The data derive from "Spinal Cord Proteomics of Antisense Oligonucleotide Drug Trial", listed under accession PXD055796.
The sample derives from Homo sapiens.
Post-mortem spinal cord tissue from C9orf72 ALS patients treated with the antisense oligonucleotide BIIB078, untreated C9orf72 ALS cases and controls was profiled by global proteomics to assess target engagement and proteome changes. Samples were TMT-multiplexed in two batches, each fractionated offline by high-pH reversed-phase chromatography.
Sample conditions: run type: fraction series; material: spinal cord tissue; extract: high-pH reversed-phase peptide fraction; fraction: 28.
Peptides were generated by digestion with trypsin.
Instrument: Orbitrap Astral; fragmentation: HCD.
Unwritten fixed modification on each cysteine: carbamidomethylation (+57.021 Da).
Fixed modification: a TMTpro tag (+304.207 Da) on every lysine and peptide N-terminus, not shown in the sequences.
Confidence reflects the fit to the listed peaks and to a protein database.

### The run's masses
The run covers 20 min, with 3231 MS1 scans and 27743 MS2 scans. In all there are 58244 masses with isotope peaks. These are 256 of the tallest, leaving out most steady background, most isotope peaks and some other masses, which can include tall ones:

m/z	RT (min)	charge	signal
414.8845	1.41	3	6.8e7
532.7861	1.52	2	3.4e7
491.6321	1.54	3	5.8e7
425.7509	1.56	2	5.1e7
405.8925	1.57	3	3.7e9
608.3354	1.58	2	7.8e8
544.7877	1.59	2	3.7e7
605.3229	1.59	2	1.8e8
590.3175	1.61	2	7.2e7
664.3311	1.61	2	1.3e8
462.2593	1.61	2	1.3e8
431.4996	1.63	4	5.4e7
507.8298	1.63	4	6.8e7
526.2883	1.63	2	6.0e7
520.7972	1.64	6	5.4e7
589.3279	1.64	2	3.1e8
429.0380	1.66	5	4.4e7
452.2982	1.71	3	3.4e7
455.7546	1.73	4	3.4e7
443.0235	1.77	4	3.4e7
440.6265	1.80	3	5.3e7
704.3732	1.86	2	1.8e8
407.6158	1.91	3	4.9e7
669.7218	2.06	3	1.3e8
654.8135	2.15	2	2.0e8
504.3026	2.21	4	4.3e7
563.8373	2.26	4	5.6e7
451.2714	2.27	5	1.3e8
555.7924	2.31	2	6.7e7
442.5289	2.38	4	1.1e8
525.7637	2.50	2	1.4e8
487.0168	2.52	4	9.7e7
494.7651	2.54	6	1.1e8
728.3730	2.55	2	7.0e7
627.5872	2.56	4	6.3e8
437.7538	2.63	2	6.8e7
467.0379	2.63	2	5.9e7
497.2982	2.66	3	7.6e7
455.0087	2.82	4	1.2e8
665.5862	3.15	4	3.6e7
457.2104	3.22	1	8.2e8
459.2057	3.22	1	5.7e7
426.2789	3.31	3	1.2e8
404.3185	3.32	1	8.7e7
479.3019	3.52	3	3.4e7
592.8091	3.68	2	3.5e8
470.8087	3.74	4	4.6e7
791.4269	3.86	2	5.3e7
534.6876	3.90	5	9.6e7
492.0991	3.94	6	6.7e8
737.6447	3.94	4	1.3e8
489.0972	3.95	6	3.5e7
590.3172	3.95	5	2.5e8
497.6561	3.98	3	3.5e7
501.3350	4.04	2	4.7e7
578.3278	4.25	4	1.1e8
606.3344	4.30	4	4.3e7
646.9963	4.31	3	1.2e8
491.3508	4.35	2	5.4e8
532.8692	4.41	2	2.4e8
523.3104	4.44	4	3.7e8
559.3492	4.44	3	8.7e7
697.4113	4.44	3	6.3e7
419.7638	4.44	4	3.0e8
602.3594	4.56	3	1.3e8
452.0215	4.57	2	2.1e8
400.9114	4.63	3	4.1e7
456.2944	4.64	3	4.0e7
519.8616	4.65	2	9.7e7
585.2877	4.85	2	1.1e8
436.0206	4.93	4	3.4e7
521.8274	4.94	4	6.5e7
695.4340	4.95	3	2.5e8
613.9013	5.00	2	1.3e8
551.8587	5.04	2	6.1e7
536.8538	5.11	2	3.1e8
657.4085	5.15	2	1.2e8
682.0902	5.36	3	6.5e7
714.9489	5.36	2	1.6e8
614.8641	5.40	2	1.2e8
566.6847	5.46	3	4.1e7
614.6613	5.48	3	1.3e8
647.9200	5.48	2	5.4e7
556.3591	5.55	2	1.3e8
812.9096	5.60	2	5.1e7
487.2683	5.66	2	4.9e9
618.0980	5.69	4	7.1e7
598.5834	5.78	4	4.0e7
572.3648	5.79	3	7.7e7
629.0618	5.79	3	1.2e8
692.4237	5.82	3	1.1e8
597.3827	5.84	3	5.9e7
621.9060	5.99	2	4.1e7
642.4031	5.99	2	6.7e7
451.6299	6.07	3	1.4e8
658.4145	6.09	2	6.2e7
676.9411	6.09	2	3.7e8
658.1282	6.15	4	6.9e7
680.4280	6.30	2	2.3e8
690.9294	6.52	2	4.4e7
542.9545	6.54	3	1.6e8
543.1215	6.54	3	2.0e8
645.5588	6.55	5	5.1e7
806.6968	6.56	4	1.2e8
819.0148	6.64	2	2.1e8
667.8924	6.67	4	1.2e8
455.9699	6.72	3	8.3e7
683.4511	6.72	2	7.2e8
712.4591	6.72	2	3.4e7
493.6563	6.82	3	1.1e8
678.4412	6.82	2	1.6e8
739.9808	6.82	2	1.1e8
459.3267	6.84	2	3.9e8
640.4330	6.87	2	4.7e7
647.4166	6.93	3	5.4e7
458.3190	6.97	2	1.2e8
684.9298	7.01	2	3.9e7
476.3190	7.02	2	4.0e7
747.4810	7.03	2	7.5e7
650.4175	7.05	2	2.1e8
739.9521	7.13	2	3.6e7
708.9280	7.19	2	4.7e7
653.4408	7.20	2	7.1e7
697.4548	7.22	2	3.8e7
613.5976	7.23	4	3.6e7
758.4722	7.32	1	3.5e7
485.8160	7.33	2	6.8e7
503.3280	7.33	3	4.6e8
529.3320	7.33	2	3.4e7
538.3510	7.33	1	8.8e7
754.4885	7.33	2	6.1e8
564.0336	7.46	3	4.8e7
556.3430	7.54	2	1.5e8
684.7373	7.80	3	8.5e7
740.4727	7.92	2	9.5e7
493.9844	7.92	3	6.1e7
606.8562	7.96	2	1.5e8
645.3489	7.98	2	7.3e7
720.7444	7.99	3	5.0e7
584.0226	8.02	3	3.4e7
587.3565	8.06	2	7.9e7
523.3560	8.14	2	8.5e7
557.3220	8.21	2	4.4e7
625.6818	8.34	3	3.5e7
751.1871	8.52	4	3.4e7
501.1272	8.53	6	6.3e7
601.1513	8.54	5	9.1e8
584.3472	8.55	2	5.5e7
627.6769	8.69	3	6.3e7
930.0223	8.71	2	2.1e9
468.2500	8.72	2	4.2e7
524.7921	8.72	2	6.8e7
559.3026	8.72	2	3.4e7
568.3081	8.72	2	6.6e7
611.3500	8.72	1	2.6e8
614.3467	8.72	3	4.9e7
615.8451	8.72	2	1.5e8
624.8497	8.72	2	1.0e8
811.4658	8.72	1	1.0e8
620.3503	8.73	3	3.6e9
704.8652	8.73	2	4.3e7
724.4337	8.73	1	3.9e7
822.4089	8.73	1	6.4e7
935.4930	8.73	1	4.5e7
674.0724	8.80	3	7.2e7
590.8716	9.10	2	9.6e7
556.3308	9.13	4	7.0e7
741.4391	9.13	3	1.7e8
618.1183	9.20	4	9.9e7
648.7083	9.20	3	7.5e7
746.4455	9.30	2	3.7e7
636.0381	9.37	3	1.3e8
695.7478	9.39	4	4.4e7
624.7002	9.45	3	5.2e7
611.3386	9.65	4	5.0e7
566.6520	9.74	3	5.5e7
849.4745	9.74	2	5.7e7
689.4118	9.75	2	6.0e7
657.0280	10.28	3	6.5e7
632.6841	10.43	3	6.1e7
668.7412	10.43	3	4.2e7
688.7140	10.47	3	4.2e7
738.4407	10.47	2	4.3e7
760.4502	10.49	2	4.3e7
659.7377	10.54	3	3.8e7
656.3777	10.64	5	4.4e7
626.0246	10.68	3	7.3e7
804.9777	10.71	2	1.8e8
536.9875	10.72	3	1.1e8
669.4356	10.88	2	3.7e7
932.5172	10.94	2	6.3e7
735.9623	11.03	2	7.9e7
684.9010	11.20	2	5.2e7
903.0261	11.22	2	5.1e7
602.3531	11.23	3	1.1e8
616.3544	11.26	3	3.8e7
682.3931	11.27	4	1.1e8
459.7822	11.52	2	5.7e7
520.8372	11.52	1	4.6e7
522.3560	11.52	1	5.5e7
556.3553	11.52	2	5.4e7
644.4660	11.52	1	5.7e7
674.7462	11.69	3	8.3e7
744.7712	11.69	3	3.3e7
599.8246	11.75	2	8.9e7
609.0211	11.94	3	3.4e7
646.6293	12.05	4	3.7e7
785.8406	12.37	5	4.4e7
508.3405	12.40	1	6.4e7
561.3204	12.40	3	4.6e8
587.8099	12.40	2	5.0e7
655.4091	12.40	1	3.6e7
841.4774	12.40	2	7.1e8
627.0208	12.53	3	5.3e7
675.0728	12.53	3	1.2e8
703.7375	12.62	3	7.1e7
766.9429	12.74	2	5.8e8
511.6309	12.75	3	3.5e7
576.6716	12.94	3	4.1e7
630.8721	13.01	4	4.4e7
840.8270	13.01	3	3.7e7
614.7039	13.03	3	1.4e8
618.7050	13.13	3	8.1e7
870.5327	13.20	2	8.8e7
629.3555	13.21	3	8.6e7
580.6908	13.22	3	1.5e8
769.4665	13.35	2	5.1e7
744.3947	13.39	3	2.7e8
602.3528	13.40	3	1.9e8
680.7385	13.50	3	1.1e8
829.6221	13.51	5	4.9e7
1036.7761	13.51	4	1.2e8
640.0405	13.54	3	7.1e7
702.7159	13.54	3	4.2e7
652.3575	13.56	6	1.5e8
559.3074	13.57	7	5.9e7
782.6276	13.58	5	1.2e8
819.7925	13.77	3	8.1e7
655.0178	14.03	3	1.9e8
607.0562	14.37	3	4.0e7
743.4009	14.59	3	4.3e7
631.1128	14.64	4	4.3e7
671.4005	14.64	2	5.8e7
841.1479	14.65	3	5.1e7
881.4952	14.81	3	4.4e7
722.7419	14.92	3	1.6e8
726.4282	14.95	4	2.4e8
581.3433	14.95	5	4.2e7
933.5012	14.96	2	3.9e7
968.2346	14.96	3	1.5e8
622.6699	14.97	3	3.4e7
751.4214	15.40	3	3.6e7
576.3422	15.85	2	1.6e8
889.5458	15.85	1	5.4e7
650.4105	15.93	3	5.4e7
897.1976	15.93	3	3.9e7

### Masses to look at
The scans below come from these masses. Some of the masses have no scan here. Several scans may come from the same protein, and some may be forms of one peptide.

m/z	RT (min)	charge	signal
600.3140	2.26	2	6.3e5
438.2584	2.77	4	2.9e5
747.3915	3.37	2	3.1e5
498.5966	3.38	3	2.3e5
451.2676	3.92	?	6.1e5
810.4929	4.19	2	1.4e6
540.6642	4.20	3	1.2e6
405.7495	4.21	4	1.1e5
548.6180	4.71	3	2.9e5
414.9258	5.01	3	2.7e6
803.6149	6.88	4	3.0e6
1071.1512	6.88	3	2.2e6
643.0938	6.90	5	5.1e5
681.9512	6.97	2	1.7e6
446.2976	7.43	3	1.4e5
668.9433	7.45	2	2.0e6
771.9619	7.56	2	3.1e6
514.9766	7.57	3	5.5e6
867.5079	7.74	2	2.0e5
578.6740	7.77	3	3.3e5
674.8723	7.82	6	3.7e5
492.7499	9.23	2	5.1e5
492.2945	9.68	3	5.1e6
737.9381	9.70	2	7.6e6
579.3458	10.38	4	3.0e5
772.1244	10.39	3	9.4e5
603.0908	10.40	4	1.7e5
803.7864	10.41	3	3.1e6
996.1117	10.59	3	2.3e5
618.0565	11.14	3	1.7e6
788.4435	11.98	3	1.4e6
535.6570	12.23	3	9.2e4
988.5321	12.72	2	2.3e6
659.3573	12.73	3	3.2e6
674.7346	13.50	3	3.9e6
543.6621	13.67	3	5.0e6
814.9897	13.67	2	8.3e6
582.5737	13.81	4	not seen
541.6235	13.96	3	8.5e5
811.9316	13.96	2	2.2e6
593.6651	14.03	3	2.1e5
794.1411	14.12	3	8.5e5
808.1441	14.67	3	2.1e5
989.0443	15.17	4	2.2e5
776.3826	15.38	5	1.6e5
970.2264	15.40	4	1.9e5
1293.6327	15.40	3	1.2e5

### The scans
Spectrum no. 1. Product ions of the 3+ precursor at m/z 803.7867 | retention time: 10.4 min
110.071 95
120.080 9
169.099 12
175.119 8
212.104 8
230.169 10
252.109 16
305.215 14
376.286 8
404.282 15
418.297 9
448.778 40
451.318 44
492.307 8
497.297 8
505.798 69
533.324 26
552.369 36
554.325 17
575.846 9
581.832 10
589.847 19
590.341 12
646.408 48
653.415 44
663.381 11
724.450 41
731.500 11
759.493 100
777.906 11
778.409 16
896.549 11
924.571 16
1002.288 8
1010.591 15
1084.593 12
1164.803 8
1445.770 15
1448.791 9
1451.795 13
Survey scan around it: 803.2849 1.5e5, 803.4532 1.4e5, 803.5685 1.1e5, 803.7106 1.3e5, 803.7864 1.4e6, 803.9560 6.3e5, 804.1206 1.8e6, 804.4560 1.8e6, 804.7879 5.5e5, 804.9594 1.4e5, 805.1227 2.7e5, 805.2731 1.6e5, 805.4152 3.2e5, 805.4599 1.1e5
Potential peptides:
  VELLHNPAFCSLATTK (99%)
Fragment assignments: 110.07 = imm H, 120.08 = imm F, 212.10 = internal NP, 252.11 = internal HN, 305.22 = intact tag, 376.29 = a1, 404.28 = b1, 448.78 = b5++, 451.32 = y1, 505.80 = b6++, 533.32 = b2, 552.37 = y2, 554.33 = b7++, 589.85 = b8++, 646.41 = b3, 653.42 = y3, 663.38 = b9++, 724.45 = y4, 731.50 = a4, 759.49 = b4, 777.91 = b11-H2O++, 778.41 = b11-H2O++ isotope, 896.55 = b5, 924.57 = y6, 1010.59 = b6, 1084.59 = y7

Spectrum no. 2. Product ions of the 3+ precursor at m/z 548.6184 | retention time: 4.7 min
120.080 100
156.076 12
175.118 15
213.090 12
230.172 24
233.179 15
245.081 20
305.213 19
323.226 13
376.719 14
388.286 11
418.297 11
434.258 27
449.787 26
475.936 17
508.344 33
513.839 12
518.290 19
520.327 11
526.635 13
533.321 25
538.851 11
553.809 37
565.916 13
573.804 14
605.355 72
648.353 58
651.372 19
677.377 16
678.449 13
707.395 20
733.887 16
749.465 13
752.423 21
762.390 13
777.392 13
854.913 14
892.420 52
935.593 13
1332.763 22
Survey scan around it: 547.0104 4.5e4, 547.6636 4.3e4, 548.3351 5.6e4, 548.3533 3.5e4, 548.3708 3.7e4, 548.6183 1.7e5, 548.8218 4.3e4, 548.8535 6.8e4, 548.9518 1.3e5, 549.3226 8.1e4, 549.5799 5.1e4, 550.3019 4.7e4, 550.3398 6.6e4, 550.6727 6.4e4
Potential peptides:
  EVDEDFD[Dehydrated]GK (90%)
Fragment assignments: 120.08 = imm F, 305.21 = intact tag, 376.72 = y4++, 434.26 = b1, 508.34 = y2, 533.32 = b2, 605.36 = y3, 648.35 = b3, 752.42 = y4, 777.39 = b4, 892.42 = b5

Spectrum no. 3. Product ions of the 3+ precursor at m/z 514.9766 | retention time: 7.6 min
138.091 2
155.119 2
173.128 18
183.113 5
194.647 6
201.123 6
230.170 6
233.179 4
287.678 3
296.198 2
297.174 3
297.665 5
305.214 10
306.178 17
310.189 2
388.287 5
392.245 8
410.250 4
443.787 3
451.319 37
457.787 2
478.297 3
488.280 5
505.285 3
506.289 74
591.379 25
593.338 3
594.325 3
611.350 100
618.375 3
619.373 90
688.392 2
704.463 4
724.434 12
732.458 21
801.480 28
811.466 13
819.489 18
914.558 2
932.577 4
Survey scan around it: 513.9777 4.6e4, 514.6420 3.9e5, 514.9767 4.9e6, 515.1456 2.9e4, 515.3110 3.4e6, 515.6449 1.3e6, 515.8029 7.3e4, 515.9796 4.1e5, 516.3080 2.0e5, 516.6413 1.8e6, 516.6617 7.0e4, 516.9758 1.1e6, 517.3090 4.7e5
Potential peptides:
  SNTVLICK (98%)
Fragment assignments: 173.13 = internal TV-CO, 183.11 = internal TV-H2O, 201.12 = internal TV, 297.67 = y2-NH3++, 305.21 = intact tag, 306.18 = y2++, 392.25 = b1, 451.32 = y1, 478.30 = a2, 488.28 = b2-H2O, 506.29 = b2, 593.34 = y2-H2O, 594.33 = y2-NH3, 611.35 = y2, 688.39 = b4-H2O, 724.43 = y3, 801.48 = b5-H2O, 819.49 = b5, 914.56 = b6-H2O, 932.58 = b6

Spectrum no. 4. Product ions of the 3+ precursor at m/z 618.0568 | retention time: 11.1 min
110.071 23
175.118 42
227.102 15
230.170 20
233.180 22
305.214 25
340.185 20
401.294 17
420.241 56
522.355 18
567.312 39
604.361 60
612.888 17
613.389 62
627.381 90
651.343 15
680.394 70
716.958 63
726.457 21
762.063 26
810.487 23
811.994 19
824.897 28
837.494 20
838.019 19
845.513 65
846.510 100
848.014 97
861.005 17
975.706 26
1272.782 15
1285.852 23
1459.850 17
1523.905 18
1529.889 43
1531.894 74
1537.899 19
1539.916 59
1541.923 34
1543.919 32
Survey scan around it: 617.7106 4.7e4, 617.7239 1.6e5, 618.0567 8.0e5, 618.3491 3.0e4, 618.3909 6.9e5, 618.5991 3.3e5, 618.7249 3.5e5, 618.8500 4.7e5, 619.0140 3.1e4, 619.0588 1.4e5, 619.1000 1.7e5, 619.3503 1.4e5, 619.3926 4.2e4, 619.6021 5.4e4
Potential peptides:
  DFLLKPELLR (99%)
Fragment assignments: 175.12 = y1, 305.21 = intact tag, 340.19 = internal PEL, 401.29 = y3, 420.24 = b1, 567.31 = b2, 613.39 = b5++, 627.38 = y5, 680.39 = b3, 716.96 = y9++, 1285.85 = y8

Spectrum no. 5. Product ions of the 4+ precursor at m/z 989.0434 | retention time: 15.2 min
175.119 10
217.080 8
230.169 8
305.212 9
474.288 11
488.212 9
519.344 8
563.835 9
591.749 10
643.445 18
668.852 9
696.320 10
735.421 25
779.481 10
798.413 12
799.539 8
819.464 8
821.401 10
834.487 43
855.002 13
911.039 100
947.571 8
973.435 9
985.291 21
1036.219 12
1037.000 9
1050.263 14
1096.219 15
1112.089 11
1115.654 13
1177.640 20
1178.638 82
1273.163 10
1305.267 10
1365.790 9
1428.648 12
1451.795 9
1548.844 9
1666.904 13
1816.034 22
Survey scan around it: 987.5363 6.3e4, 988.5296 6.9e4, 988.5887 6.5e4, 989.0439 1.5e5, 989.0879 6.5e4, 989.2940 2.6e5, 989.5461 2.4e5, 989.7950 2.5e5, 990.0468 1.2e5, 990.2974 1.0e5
Potential peptides:
  TITDVINIGIGGSDLGPLM[Oxidation]VTEALKPYSSGGPR (60%)
Fragment assignments: 175.12 = y1, 305.21 = intact tag, 519.34 = b2, 735.42 = b4, 834.49 = b5, 947.57 = b6, 1365.79 = y10, 1548.84 = y12-NH3, 1666.90 = y13

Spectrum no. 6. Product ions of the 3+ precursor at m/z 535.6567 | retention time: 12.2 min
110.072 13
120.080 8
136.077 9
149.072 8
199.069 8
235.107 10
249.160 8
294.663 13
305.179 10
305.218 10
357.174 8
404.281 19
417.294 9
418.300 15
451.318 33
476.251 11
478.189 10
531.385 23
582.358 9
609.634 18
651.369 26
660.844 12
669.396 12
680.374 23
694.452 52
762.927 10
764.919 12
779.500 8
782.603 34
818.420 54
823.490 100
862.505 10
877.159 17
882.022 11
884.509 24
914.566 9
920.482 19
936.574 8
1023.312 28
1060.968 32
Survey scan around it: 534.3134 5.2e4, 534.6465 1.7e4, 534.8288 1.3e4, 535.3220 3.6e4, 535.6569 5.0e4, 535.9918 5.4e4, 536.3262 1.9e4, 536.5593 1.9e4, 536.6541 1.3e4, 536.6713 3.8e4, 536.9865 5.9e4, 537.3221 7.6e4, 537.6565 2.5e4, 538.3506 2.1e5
Potential peptides:
  ILYELSMK (99%)
Fragment assignments: 136.08 = imm Y, 305.22 = intact tag, 418.30 = b1, 451.32 = y1, 531.39 = b2, 582.36 = y2, 669.40 = y3, 694.45 = b3, 823.49 = b4, 936.57 = b5

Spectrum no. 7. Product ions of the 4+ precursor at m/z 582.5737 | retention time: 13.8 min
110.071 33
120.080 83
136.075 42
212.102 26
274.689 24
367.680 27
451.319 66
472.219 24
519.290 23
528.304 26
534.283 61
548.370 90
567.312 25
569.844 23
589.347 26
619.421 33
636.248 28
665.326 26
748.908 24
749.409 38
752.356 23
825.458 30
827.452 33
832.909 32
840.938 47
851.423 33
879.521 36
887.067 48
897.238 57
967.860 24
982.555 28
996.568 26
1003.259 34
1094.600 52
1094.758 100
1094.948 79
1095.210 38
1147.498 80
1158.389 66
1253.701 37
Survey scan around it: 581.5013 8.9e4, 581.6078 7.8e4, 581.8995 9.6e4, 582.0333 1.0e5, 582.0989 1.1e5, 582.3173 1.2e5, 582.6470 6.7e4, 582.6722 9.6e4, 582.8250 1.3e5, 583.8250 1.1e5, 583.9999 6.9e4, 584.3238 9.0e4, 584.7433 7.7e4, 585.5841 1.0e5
Potential peptides:
  DNMSVILICFPNAPK (99%)
Fragment assignments: 120.08 = imm F, 274.69 = y2++, 451.32 = y1, 534.28 = b2, 548.37 = y2, 665.33 = b3, 752.36 = b4, 851.42 = b5

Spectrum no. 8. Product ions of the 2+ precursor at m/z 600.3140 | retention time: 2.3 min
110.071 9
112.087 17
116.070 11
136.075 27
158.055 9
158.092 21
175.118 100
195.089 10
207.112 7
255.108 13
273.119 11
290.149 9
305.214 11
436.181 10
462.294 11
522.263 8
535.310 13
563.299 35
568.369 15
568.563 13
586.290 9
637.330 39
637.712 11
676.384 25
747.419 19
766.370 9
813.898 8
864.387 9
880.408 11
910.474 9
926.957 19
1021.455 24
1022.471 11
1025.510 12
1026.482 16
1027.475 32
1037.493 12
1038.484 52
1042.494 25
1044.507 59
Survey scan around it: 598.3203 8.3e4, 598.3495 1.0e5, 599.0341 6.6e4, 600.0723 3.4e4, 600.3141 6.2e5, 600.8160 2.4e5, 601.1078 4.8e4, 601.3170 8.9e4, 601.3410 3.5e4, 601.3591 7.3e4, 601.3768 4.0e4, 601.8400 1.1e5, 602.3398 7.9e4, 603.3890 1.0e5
Potential peptides:
  EELAYDR (99%)
Fragment assignments: 112.09 = imm R-NH3, 136.08 = imm Y, 158.09 = y1-NH3, 175.12 = y1, 273.12 = y2-NH3, 290.15 = y2, 305.21 = intact tag, 436.18 = y3-NH3, 535.31 = a2, 563.30 = b2, 637.33 = y5, 676.38 = b3, 747.42 = b4, 766.37 = y6, 910.47 = b5, 1025.51 = b6

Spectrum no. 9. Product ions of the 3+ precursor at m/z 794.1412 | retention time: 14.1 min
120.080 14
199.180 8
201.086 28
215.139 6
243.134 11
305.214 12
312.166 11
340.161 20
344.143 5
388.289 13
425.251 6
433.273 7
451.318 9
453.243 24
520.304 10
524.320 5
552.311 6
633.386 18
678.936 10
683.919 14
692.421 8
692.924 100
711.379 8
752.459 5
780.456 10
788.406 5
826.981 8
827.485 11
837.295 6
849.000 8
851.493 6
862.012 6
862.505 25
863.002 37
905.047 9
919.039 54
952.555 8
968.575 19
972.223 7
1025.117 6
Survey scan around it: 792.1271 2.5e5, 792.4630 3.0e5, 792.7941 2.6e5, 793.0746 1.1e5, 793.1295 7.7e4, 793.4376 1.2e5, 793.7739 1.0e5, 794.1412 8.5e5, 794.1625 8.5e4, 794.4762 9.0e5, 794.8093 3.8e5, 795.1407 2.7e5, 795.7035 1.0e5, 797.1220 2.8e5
Potential peptides:
  QSLFATKPGGGALVLLEA (99%)
Fragment assignments: 120.08 = imm F, 201.09 = y2-H2O, 215.14 = internal LE-CO, 243.13 = internal LE, 305.21 = intact tag, 340.16 = internal PGGGA, 433.27 = b1, 453.24 = internal PGGGAL, 520.30 = b2, 633.39 = b3, 683.92 = b7-H2O++, 692.92 = b7++, 752.46 = a4, 780.46 = b4, 826.98 = b11++, 827.49 = b11++ isotope, 851.49 = b5, 862.51 = b12++, 863.00 = b12++ isotope, 919.04 = b13++, 968.58 = b14++, 1025.12 = b15++

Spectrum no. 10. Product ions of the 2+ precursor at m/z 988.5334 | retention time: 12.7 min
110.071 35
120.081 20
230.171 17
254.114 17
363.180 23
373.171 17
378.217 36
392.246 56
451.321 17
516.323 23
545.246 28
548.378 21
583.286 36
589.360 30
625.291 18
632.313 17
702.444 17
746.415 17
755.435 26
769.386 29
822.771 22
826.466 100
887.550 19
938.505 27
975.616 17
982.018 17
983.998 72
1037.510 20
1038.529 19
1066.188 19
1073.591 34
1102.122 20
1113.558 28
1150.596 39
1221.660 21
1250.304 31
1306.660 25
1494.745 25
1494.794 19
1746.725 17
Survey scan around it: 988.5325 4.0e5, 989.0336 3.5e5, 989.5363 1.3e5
Potential peptides:
  SYTVAIAGYALAQMGR (90%)
Fragment assignments: 363.18 = y3, 392.25 = b1, 545.25 = y5-NH3, 755.44 = b4, 826.47 = b5, 1037.51 = y10, 1150.60 = y11, 1221.66 = y12

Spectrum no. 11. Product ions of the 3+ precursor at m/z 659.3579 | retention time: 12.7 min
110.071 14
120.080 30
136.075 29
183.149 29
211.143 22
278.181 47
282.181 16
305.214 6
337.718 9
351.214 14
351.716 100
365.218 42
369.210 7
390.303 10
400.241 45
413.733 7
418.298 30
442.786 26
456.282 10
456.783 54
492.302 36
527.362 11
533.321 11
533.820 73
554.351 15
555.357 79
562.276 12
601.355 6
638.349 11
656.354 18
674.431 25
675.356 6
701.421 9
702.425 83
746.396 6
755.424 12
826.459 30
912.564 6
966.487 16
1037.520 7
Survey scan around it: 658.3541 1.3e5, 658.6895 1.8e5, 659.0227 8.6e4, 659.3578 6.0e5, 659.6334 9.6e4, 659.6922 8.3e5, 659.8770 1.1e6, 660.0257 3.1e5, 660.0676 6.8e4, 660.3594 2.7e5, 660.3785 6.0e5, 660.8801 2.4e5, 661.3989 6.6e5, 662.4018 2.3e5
Same neutral mass as scan 10, at another charge and at about the same time. The peaks in common include that scan's b4, b5 and y10.
Potential peptides:
  SYTVAIAGYALAQMGR (90%)
Fragment assignments: 136.08 = imm Y, 305.21 = intact tag, 562.28 = y5, 638.35 = b3-H2O, 656.35 = b3, 675.36 = y6, 746.40 = y7, 755.42 = b4, 826.46 = b5, 966.49 = y9, 1037.52 = y10

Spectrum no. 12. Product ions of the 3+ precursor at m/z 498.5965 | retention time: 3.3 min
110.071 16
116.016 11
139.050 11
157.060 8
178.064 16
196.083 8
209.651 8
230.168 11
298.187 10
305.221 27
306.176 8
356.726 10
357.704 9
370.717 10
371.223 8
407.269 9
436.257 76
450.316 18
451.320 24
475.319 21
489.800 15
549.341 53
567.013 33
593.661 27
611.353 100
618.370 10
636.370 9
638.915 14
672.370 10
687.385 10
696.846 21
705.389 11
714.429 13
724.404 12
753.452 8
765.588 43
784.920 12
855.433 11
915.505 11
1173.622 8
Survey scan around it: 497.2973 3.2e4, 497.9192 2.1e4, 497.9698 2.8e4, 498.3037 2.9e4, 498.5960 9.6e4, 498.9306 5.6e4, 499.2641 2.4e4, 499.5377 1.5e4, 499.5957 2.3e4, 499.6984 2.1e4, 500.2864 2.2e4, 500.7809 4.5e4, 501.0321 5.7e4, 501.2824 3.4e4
Potential peptides:
  MLSSCCK (98%)
Fragment assignments: 306.18 = y2++, 436.26 = b1, 451.32 = y1, 549.34 = b2, 611.35 = y2, 618.37 = b3-H2O, 636.37 = b3, 705.39 = b4-H2O

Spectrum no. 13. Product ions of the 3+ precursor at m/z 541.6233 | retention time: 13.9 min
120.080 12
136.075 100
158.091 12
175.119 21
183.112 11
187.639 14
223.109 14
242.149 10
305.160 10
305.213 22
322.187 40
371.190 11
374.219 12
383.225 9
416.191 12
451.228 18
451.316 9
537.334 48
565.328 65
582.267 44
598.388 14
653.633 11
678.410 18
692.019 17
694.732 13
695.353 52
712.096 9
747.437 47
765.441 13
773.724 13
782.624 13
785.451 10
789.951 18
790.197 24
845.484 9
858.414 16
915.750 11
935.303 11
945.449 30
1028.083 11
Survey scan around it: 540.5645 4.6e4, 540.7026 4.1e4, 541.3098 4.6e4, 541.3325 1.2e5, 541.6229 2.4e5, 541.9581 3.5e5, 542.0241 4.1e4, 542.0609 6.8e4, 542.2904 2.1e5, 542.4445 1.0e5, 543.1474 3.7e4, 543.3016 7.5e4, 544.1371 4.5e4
Potential peptides:
  PYLSYLMEFR (99%)
Fragment assignments: 120.08 = imm F, 136.08 = imm Y, 158.09 = y1-NH3, 175.12 = y1, 305.16 = y2-NH3, 305.21 = intact tag, 322.19 = y2, 451.23 = y3, 537.33 = a2, 565.33 = b2, 582.27 = y4, 678.41 = b3, 695.35 = y5, 747.44 = b4-H2O, 765.44 = b4, 858.41 = y6, 945.45 = y7

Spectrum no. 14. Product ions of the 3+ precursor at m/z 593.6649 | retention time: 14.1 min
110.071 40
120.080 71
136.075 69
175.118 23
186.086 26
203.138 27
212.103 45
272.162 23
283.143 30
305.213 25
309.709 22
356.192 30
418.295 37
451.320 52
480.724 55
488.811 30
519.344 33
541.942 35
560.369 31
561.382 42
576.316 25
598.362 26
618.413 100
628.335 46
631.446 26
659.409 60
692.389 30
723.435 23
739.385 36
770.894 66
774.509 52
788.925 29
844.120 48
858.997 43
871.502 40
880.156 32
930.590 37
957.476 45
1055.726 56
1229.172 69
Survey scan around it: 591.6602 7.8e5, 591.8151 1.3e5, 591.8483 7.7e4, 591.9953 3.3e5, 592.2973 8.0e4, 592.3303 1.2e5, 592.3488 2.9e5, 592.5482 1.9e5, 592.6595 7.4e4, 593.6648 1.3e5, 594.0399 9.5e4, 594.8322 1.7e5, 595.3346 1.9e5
Potential peptides:
  ITVVGVGQVGMACAI (90%)
Fragment assignments: 203.14 = y2, 305.21 = intact tag, 418.30 = b1, 519.34 = b2, 618.41 = b3, 930.59 = b7

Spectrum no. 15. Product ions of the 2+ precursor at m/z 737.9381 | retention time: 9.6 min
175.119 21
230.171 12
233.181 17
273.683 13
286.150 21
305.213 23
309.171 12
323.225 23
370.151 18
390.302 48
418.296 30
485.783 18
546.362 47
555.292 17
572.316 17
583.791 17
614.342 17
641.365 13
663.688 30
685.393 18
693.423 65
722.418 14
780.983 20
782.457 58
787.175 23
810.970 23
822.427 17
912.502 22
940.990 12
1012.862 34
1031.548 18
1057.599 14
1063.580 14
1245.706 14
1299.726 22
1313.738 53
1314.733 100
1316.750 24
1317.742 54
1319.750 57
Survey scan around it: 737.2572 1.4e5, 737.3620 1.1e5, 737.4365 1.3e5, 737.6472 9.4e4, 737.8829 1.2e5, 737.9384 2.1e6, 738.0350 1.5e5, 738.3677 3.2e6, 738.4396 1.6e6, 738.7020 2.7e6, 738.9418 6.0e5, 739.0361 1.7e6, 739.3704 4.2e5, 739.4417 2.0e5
Potential peptides:
  LQFPLPTAQR (99%)
Fragment assignments: 175.12 = y1, 286.15 = y2-NH3, 305.21 = intact tag, 390.30 = a1, 418.30 = b1, 546.36 = b2, 555.29 = y5-NH3, 572.32 = y5, 685.39 = y6, 693.42 = b3, 782.46 = y7, 912.50 = y8-NH3, 1057.60 = y9

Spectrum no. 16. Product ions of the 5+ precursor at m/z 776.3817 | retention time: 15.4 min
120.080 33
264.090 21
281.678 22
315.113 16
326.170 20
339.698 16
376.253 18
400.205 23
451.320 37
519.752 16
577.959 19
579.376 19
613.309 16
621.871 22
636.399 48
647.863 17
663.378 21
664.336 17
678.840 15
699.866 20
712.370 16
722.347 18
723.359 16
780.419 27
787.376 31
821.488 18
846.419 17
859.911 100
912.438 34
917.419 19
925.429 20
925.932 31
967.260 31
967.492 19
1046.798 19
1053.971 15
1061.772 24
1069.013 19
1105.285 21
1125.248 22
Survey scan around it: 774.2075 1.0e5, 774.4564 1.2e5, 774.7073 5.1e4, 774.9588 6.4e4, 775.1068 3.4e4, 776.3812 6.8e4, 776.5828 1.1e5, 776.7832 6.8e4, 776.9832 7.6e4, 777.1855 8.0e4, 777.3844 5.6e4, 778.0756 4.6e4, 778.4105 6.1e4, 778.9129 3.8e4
Potential peptides:
  AQVCQQAEHSFAGMPCGIMDQFISLMGQK (90%)
Fragment assignments: 120.08 = imm F, 281.68 = y2-NH3++, 315.11 = internal PCG, 376.25 = b1, 451.32 = y1, 579.38 = y2, 636.40 = y3, 678.84 = b9++, 722.35 = b10++, 787.38 = b11-NH3++, 859.91 = b13++, 925.43 = b14++, 925.93 = b14++ isotope, 1053.97 = b16++

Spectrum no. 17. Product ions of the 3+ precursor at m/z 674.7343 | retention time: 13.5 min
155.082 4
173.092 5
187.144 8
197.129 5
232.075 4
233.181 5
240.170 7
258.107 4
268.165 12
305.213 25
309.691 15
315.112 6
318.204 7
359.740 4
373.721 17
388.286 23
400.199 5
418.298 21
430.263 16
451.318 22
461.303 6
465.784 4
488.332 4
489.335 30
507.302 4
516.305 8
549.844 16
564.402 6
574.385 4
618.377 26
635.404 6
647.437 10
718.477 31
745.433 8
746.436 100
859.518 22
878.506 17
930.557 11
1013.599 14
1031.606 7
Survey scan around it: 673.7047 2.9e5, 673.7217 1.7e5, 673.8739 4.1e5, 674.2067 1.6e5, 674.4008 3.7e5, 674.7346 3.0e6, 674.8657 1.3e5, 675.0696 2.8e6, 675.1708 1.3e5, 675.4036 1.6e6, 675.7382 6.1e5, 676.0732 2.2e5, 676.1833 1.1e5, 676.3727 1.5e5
Potential peptides:
  LAEQIATLCAT[Dehydrated]LK (90%)
Fragment assignments: 155.08 = internal AT[Dehydrated], 173.09 = internal AT, 197.13 = internal T[Dehydrated]L, 232.08 = internal CA, 258.11 = internal EQ, 268.17 = internal AT[Dehydrated]L, 305.21 = intact tag, 315.11 = internal CAT[Dehydrated], 359.74 = y4++, 418.30 = b1, 451.32 = y1, 489.34 = b2, 564.40 = y2, 618.38 = b3, 647.44 = y3, 718.48 = y4, 746.44 = b4, 859.52 = b5, 878.51 = y5, 930.56 = b6, 1013.60 = b7-H2O, 1031.61 = b7

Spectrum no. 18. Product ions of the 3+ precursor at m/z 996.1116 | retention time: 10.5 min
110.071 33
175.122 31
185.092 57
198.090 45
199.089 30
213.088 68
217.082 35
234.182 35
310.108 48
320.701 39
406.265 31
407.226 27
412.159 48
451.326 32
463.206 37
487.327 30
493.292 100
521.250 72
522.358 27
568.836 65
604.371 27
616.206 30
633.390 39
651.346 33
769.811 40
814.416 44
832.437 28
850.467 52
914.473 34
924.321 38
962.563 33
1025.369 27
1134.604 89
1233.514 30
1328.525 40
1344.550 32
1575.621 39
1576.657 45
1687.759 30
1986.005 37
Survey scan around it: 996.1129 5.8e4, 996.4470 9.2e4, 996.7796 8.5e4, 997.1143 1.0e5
Potential peptides:
  TVQSELGDYDPDECGSDYISEFR (90%)
Fragment assignments: 175.12 = y1, 406.27 = b1, 487.33 = b2-H2O, 633.39 = b3, 651.35 = y5, 814.42 = y6, 832.44 = b5-NH3, 962.56 = b6, 1134.60 = b8, 1233.51 = y10, 1344.55 = y11-H2O

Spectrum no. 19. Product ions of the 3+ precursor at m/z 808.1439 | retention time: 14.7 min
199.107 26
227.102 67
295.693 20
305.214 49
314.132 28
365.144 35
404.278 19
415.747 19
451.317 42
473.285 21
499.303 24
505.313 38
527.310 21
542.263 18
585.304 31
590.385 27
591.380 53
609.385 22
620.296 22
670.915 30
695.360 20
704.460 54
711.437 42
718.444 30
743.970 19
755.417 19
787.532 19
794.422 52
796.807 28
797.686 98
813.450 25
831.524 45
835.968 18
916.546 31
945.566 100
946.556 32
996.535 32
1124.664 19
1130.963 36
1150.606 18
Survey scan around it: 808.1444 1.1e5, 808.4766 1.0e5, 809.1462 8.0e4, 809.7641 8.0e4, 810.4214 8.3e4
Potential peptides:
  TLAQLNPESSLFIIAS[Dehydrated]K (40%)
Fragment assignments: 305.21 = intact tag, 314.13 = internal PES, 451.32 = y1, 590.39 = b3, 591.38 = y3, 704.46 = y4, 718.44 = b4, 831.52 = b5, 945.57 = b6

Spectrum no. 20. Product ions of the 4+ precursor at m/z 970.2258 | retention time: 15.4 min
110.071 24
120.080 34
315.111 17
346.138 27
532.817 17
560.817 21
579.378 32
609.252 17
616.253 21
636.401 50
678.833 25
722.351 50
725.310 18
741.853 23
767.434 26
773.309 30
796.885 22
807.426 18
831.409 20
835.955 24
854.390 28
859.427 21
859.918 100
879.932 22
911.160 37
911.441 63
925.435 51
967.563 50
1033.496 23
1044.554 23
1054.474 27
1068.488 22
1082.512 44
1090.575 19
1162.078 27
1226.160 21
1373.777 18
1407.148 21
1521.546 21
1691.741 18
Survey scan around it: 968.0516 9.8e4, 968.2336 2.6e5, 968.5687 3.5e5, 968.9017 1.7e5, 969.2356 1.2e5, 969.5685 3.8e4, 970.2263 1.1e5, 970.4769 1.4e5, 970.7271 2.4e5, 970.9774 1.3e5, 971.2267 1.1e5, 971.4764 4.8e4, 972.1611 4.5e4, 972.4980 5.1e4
Same neutral mass as scan 16, in a different charge state and at about the same time. Shared peaks include that scan's b9++, b10++, b13++, b14++, y2 and y3.
Potential peptides:
  AQVCQQAEHSFAGMPCGIMDQFISLMGQK (90%)
Fragment assignments: 110.07 = imm H, 120.08 = imm F, 315.11 = internal PCG, 579.38 = y2, 636.40 = y3, 678.83 = b9++, 722.35 = b10++, 767.43 = y4, 831.41 = b12++, 859.92 = b13++, 925.44 = b14++, 967.56 = y6, 1090.58 = b7

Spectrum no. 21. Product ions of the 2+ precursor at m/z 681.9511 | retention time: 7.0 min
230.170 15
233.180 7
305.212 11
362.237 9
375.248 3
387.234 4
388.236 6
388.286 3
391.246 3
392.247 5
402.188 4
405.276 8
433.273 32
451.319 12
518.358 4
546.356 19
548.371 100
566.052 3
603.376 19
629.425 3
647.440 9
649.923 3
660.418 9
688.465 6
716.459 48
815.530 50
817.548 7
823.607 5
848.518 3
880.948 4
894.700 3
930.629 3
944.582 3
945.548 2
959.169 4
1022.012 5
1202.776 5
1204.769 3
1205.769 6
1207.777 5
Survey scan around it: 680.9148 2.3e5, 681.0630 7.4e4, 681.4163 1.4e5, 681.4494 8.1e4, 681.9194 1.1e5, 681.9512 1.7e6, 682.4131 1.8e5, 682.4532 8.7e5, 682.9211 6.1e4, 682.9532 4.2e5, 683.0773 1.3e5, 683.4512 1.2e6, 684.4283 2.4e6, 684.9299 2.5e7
Potential peptides:
  GAIGLVPK (99%)
Fragment assignments: 305.21 = intact tag, 362.24 = b1, 405.28 = a2, 433.27 = b2, 451.32 = y1, 518.36 = a3, 546.36 = b3, 548.37 = y2, 603.38 = b4, 647.44 = y3, 688.47 = a5, 716.46 = b5, 815.53 = b6, 817.55 = y5, 930.63 = y6

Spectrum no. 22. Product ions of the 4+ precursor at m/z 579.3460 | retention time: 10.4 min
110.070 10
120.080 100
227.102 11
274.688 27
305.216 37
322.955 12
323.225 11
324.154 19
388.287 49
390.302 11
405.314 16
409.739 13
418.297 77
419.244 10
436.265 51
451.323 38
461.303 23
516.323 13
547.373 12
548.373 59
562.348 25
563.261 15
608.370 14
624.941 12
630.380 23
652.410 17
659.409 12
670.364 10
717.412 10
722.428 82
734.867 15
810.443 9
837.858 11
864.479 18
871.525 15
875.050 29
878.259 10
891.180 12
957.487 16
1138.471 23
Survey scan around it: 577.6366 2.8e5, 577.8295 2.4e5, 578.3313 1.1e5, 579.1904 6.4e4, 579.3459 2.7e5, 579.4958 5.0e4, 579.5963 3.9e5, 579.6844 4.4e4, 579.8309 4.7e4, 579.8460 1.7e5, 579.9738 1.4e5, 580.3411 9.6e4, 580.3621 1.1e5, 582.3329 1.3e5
Potential peptides:
  LPDSFFKPPEPK (99%)
Fragment assignments: 120.08 = imm F, 227.10 = internal PE, 274.69 = y2++, 305.22 = intact tag, 324.15 = internal PPE, 390.30 = a1, 418.30 = b1, 436.27 = y5++, 451.32 = y1, 548.37 = y2, 630.38 = b3, 652.41 = y6++, 659.41 = y3-H2O, 717.41 = b4, 722.43 = b7++, 864.48 = b5, 871.53 = y5

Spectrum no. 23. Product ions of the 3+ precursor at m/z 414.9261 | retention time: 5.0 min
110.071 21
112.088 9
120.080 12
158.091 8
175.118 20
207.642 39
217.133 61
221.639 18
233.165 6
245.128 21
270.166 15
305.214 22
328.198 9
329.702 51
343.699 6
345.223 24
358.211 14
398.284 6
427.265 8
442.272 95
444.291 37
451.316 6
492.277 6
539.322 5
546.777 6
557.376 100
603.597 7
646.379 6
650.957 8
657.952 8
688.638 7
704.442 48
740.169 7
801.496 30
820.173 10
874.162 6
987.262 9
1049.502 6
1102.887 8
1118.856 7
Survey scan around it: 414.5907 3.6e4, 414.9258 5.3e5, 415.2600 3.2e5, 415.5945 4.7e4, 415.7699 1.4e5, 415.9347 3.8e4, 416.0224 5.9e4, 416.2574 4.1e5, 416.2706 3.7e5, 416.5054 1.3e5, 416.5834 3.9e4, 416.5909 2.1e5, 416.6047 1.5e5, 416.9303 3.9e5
Potential peptides:
  HPFLVGLR (99%)
Fragment assignments: 110.07 = imm H, 120.08 = imm F, 158.09 = y1-NH3, 175.12 = y1, 217.13 = internal PF-CO, 221.64 = b1++, 245.13 = internal PF, 270.17 = b2++, 305.21 = intact tag, 328.20 = y3-NH3, 343.70 = b3++, 345.22 = y3, 358.21 = internal PFL, 427.27 = y4-NH3, 442.27 = b1, 444.29 = y4, 539.32 = b2, 557.38 = y5, 704.44 = y6, 801.50 = y7

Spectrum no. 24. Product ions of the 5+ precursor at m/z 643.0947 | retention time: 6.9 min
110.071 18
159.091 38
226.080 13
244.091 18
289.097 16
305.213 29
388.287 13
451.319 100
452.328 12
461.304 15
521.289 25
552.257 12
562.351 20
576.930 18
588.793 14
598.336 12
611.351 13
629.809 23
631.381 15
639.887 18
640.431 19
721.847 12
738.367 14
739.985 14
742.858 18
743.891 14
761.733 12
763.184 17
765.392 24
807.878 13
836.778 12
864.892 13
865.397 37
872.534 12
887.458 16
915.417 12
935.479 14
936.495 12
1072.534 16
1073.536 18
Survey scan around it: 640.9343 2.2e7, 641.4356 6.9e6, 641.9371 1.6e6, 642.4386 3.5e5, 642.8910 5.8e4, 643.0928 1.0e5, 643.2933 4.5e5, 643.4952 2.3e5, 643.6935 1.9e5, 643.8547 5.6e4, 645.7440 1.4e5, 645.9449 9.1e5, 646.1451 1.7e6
Potential peptides:
  DTWVEHWPEEDECQDEENQK (90%)
Fragment assignments: 110.07 = imm H, 159.09 = imm W, 305.21 = intact tag, 451.32 = y1, 521.29 = b2, 552.26 = internal WVEH, 562.35 = y2-NH3, 588.79 = y7-H2O++, 629.81 = b7++, 742.86 = b9++, 864.89 = b11++, 935.48 = b5, 1072.53 = b6, 1073.54 = b6 isotope

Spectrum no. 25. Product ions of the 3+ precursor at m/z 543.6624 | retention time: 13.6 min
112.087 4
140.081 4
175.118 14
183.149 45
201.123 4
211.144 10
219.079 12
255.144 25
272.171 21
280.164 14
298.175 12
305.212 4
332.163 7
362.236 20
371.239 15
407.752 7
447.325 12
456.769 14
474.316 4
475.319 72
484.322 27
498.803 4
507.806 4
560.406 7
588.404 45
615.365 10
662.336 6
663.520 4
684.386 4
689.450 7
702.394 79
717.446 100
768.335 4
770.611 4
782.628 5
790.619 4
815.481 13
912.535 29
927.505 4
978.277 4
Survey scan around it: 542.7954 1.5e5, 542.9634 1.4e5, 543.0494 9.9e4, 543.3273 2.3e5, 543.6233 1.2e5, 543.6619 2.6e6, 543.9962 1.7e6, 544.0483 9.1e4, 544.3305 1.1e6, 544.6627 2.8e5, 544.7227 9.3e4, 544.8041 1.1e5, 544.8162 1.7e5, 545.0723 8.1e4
Potential peptides:
  GLIEPISMIVPR (99%)
Fragment assignments: 112.09 = imm R-NH3, 175.12 = y1, 183.15 = internal PI-CO, 201.12 = internal IS, 211.14 = internal PI, 219.08 = internal SM, 255.14 = y2-NH3, 272.17 = y2, 280.16 = internal PIS-H2O, 298.18 = internal PIS, 305.21 = intact tag, 332.16 = internal ISM, 362.24 = b1, 371.24 = y3, 447.33 = a2, 456.77 = y8++, 475.32 = b2, 484.32 = y4, 560.41 = a3, 588.40 = b3, 615.37 = y5, 684.39 = y6-H2O, 689.45 = a4, 702.39 = y6, 717.45 = b4, 815.48 = y7, 912.54 = y8

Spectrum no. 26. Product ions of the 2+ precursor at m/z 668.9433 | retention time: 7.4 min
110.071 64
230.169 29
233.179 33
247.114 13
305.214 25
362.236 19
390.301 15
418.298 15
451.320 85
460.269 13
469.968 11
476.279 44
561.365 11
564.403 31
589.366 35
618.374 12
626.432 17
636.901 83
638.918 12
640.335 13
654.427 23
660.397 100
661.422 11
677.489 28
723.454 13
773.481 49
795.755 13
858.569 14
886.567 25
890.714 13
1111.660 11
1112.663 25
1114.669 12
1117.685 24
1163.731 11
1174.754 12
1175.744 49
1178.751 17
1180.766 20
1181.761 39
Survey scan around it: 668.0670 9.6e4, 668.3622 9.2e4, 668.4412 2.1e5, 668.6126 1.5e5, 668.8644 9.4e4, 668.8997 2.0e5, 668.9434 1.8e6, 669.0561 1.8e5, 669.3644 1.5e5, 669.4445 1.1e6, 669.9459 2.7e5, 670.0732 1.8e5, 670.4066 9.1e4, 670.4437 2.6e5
Potential peptides:
  GNLALLK (99%)
Fragment assignments: 305.21 = intact tag, 362.24 = b1, 451.32 = y1, 476.28 = b2, 561.37 = a3, 564.40 = y2, 589.37 = b3, 660.40 = b4, 677.49 = y3, 773.48 = b5, 858.57 = a6, 886.57 = b6

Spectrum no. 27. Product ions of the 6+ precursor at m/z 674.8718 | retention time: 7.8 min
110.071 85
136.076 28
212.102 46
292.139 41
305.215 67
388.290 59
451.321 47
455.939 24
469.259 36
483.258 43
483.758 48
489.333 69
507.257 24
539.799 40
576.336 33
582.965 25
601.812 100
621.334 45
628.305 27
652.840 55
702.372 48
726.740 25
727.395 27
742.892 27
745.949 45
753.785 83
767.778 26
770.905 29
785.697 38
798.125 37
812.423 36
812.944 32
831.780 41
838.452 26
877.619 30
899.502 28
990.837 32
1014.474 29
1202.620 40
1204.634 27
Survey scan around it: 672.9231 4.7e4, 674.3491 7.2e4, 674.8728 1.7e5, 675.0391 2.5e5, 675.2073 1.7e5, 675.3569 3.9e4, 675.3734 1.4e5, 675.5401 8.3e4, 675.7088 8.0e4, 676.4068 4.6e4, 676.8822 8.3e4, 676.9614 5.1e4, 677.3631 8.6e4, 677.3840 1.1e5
Potential peptides:
  ALSDHHIYLEGTLLKPNMVTPGHACTQK (90%)
Fragment assignments: 110.07 = imm H, 136.08 = imm Y, 292.14 = internal PGH, 305.22 = intact tag, 451.32 = y1, 483.26 = b6++, 483.76 = b6++ isotope, 489.33 = b2, 539.80 = b7++, 601.81 = y8++, 621.33 = b8++, 770.91 = b11++, 812.42 = b12-H2O++, 1202.62 = y8

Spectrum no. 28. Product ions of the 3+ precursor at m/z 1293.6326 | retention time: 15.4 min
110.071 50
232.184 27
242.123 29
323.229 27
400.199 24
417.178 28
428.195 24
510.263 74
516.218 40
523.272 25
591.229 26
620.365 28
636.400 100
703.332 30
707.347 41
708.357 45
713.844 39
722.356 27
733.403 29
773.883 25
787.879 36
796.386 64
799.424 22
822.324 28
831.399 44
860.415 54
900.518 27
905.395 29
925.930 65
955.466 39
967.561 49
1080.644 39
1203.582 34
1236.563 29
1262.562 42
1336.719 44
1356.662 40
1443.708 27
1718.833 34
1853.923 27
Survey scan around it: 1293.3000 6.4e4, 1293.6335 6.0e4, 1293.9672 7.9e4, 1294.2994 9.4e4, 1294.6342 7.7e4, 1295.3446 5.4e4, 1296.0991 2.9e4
Potential peptides:
  AQVCQQAEHSFAGMPCGIMDQFISLMGQK with an M+1 precursor (90%)
Fragment assignments: 110.07 = imm H, 428.20 = internal PCGI, 636.40 = y3, 713.84 = b10-NH3++, 722.36 = b10++, 831.40 = b12++, 967.56 = y6, 1080.64 = y7, 1356.66 = b9, 1443.71 = b10, 1718.83 = b13

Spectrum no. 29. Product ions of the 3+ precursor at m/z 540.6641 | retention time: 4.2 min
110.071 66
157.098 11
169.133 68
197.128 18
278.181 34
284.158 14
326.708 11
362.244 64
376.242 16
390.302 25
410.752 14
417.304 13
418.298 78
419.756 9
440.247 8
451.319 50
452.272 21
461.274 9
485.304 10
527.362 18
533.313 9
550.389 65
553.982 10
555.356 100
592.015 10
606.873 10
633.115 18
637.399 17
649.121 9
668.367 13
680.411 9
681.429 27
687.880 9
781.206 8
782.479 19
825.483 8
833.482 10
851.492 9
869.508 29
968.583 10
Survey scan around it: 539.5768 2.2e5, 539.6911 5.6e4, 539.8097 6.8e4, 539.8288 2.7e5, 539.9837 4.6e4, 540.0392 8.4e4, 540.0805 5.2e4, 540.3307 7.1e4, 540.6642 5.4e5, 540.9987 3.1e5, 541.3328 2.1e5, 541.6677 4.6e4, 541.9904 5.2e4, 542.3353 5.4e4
Potential peptides:
  IHPVSTMVK (99%)
Fragment assignments: 110.07 = imm H, 169.13 = internal PV-CO, 197.13 = internal PV, 278.18 = b2++, 284.16 = internal PVS, 326.71 = b3++, 376.24 = b4++, 390.30 = a1, 410.75 = b5-H2O++, 418.30 = b1, 419.76 = b5++, 451.32 = y1, 461.27 = b6-H2O++, 527.36 = a2, 533.31 = y7++, 550.39 = y2, 555.36 = b2, 681.43 = y3, 782.48 = y4, 851.49 = y5-H2O, 869.51 = y5, 968.58 = y6

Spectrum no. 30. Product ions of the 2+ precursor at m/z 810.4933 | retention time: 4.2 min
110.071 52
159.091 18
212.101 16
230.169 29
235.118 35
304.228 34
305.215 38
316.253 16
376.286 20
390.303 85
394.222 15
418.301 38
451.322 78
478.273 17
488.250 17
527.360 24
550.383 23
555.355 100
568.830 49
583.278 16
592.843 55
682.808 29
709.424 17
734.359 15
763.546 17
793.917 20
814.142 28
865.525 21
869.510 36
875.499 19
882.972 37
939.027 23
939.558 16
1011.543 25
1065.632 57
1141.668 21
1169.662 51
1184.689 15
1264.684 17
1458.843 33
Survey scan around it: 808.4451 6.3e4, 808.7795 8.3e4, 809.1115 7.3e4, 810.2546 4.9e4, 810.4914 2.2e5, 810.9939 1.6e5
The same neutral mass as scan 29, at another charge and at about the same time. Recurring here: that scan's b1, b2, y1, y2 and y5.
Potential peptides:
  IHPVSTMVK (99%)
Fragment assignments: 110.07 = imm H, 235.12 = internal HP, 305.22 = intact tag, 390.30 = a1, 418.30 = b1, 451.32 = y1, 527.36 = a2, 550.38 = y2, 555.36 = b2, 592.84 = y8-H2O++, 869.51 = y5, 939.56 = b6, 1065.63 = y7, 1141.67 = a8, 1169.66 = b8, 1184.69 = y8-H2O

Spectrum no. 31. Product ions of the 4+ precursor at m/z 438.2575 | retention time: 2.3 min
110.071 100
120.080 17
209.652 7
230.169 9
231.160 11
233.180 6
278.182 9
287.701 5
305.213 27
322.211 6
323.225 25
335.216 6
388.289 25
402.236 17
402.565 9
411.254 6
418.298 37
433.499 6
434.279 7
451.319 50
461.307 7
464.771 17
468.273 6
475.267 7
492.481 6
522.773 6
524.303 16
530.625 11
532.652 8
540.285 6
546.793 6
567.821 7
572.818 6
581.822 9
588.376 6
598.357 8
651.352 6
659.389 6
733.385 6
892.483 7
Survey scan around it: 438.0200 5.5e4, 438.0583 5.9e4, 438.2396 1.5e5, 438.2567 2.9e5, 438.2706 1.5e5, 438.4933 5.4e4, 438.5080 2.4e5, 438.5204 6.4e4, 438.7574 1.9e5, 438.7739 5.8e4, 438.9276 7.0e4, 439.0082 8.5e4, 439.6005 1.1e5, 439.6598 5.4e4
Potential peptides:
  RLPPCFSHK (99%)
Fragment assignments: 110.07 = imm H, 120.08 = imm F, 231.16 = b1++, 287.70 = b2++, 305.21 = intact tag, 451.32 = y1, 461.31 = b1, 464.77 = b5++, 540.29 = y6++, 572.82 = b7-H2O++, 581.82 = b7++, 588.38 = y2

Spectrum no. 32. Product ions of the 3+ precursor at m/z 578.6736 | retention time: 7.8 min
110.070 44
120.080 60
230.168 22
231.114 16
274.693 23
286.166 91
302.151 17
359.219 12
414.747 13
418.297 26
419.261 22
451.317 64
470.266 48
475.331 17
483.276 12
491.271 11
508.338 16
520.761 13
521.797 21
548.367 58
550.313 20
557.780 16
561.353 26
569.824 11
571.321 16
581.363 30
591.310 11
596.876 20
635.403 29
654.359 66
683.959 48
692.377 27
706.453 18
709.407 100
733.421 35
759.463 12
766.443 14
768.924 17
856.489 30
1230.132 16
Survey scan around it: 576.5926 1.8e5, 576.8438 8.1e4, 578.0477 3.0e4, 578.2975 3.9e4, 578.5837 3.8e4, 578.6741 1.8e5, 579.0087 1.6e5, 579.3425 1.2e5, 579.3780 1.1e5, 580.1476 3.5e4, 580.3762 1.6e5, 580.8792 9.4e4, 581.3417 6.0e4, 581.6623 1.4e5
Potential peptides:
  IYQFTAASPK (99%)
Fragment assignments: 120.08 = imm F, 274.69 = y2++, 418.30 = b1, 451.32 = y1, 548.37 = y2, 581.36 = b2, 635.40 = y3, 706.45 = y4, 709.41 = b3, 759.46 = y5-H2O, 856.49 = b4

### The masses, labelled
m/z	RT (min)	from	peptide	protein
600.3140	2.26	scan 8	EELAYDR	MLC1
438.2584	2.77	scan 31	RLPPCFSHK	MLC1
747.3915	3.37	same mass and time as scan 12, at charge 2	MLSSCCK	STXBP1
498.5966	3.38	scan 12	MLSSCCK	STXBP1
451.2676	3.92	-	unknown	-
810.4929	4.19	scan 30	IHPVSTMVK	LDHB
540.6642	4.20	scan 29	IHPVSTMVK	LDHB
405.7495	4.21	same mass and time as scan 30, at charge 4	IHPVSTMVK	LDHB
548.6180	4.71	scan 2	EVDEDFD[Dehydrated]GK	EFHD1
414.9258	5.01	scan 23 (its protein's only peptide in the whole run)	HPFLVGLR	SGK2 (rests on one peptide)
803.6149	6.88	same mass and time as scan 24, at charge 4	DTWVEHWPEEDECQDEENQK	C3
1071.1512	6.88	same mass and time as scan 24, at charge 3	DTWVEHWPEEDECQDEENQK	C3
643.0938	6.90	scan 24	DTWVEHWPEEDECQDEENQK	C3
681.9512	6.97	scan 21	GAIGLVPK	SKAP2
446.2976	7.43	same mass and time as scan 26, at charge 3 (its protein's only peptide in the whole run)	GNLALLK	ANKRD29 (rests on one peptide)
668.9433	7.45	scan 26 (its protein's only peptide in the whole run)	GNLALLK	ANKRD29 (rests on one peptide)
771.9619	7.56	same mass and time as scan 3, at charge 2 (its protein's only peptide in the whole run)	SNTVLICK	PAXIP1 (rests on one peptide)
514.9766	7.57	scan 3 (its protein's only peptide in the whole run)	SNTVLICK	PAXIP1 (rests on one peptide)
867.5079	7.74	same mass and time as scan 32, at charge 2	IYQFTAASPK	SKAP2
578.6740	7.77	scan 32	IYQFTAASPK	SKAP2
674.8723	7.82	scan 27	ALSDHHIYLEGTLLKPNMVTPGHACTQK	ALDOA
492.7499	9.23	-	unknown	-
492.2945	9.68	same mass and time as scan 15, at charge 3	LQFPLPTAQR	GALK1
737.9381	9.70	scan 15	LQFPLPTAQR	GALK1
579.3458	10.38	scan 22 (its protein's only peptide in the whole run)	LPDSFFKPPEPK	YAP1 (rests on one peptide)
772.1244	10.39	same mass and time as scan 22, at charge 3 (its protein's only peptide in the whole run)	LPDSFFKPPEPK	YAP1 (rests on one peptide)
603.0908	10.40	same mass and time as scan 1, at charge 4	VELLHNPAFCSLATTK	C3
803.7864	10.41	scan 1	VELLHNPAFCSLATTK	C3
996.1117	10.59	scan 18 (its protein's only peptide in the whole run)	TVQSELGDYDPDECGSDYISEFR	EPB41L3 (rests on one peptide)
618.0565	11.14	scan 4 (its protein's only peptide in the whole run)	DFLLKPELLR	DDX39A (or a close relative) (rests on one peptide)
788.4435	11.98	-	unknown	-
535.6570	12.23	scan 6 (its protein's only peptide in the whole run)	ILYELSMK	PIPOX (rests on one peptide)
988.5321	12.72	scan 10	SYTVAIAGYALAQMGR	C3
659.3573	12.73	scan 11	SYTVAIAGYALAQMGR	C3
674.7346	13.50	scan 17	LAEQIATLCAT[Dehydrated]LK	STXBP1
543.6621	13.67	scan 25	GLIEPISMIVPR	CORO2B
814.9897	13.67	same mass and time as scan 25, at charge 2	GLIEPISMIVPR	CORO2B
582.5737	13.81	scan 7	DNMSVILICFPNAPK	PPM1A
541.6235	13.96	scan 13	PYLSYLMEFR	CORO2B
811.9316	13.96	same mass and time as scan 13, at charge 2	PYLSYLMEFR	CORO2B
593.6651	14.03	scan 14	ITVVGVGQVGMACAI	LDHB
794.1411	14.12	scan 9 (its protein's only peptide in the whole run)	QSLFATKPGGGALVLLEA	GALK2 (rests on one peptide)
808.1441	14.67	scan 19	TLAQLNPESSLFIIAS[Dehydrated]K (only a guess)	GPI, if the peptide is right
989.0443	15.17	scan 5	TITDVINIGIGGSDLGPLM[Oxidation]VTEALKPYSSGGPR (uncertain)	GPI, if the peptide is right
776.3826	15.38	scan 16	AQVCQQAEHSFAGMPCGIMDQFISLMGQK	GALK1
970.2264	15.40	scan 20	AQVCQQAEHSFAGMPCGIMDQFISLMGQK	GALK1
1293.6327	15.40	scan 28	AQVCQQAEHSFAGMPCGIMDQFISLMGQK with an M+1 precursor	GALK1

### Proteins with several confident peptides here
- Scans 1, 10, 11 and 24: 3 peptides of Complement C3 (C3, P01024). These scans cover residues 864-879, 1186-1201 and 1625-1644 of its 1663 residues.
- Scans 8 and 31: 2 peptides of Membrane protein MLC1 (MLC1, Q15049). These scans cover residues 8-14 and 42-50 of its 377 residues.
- Scans 12 and 17: 2 peptides of Syntaxin-binding protein 1 (STXBP1, P61764). These scans cover residues 40-46 and 172-184 of its 594 residues.
- Scans 13 and 25: 2 peptides of Coronin-2B (CORO2B, Q9UQ03). These scans cover residues 305-314 and 348-359 of its 480 residues.
- Scans 14, 29 and 30: 2 peptides of L-lactate dehydrogenase B chain (LDHB, P07195). These scans cover residues 24-38 and 271-279 of its 334 residues.
- Scans 15, 16, 20 and 28: 2 peptides of Galactokinase (GALK1, P51570). These scans cover residues 88-97 and 167-195 of its 392 residues.
- Scans 21 and 32: 2 peptides of Src kinase-associated phosphoprotein 2 (SKAP2, O75563). These scans cover residues 196-205 and 343-350 of its 359 residues.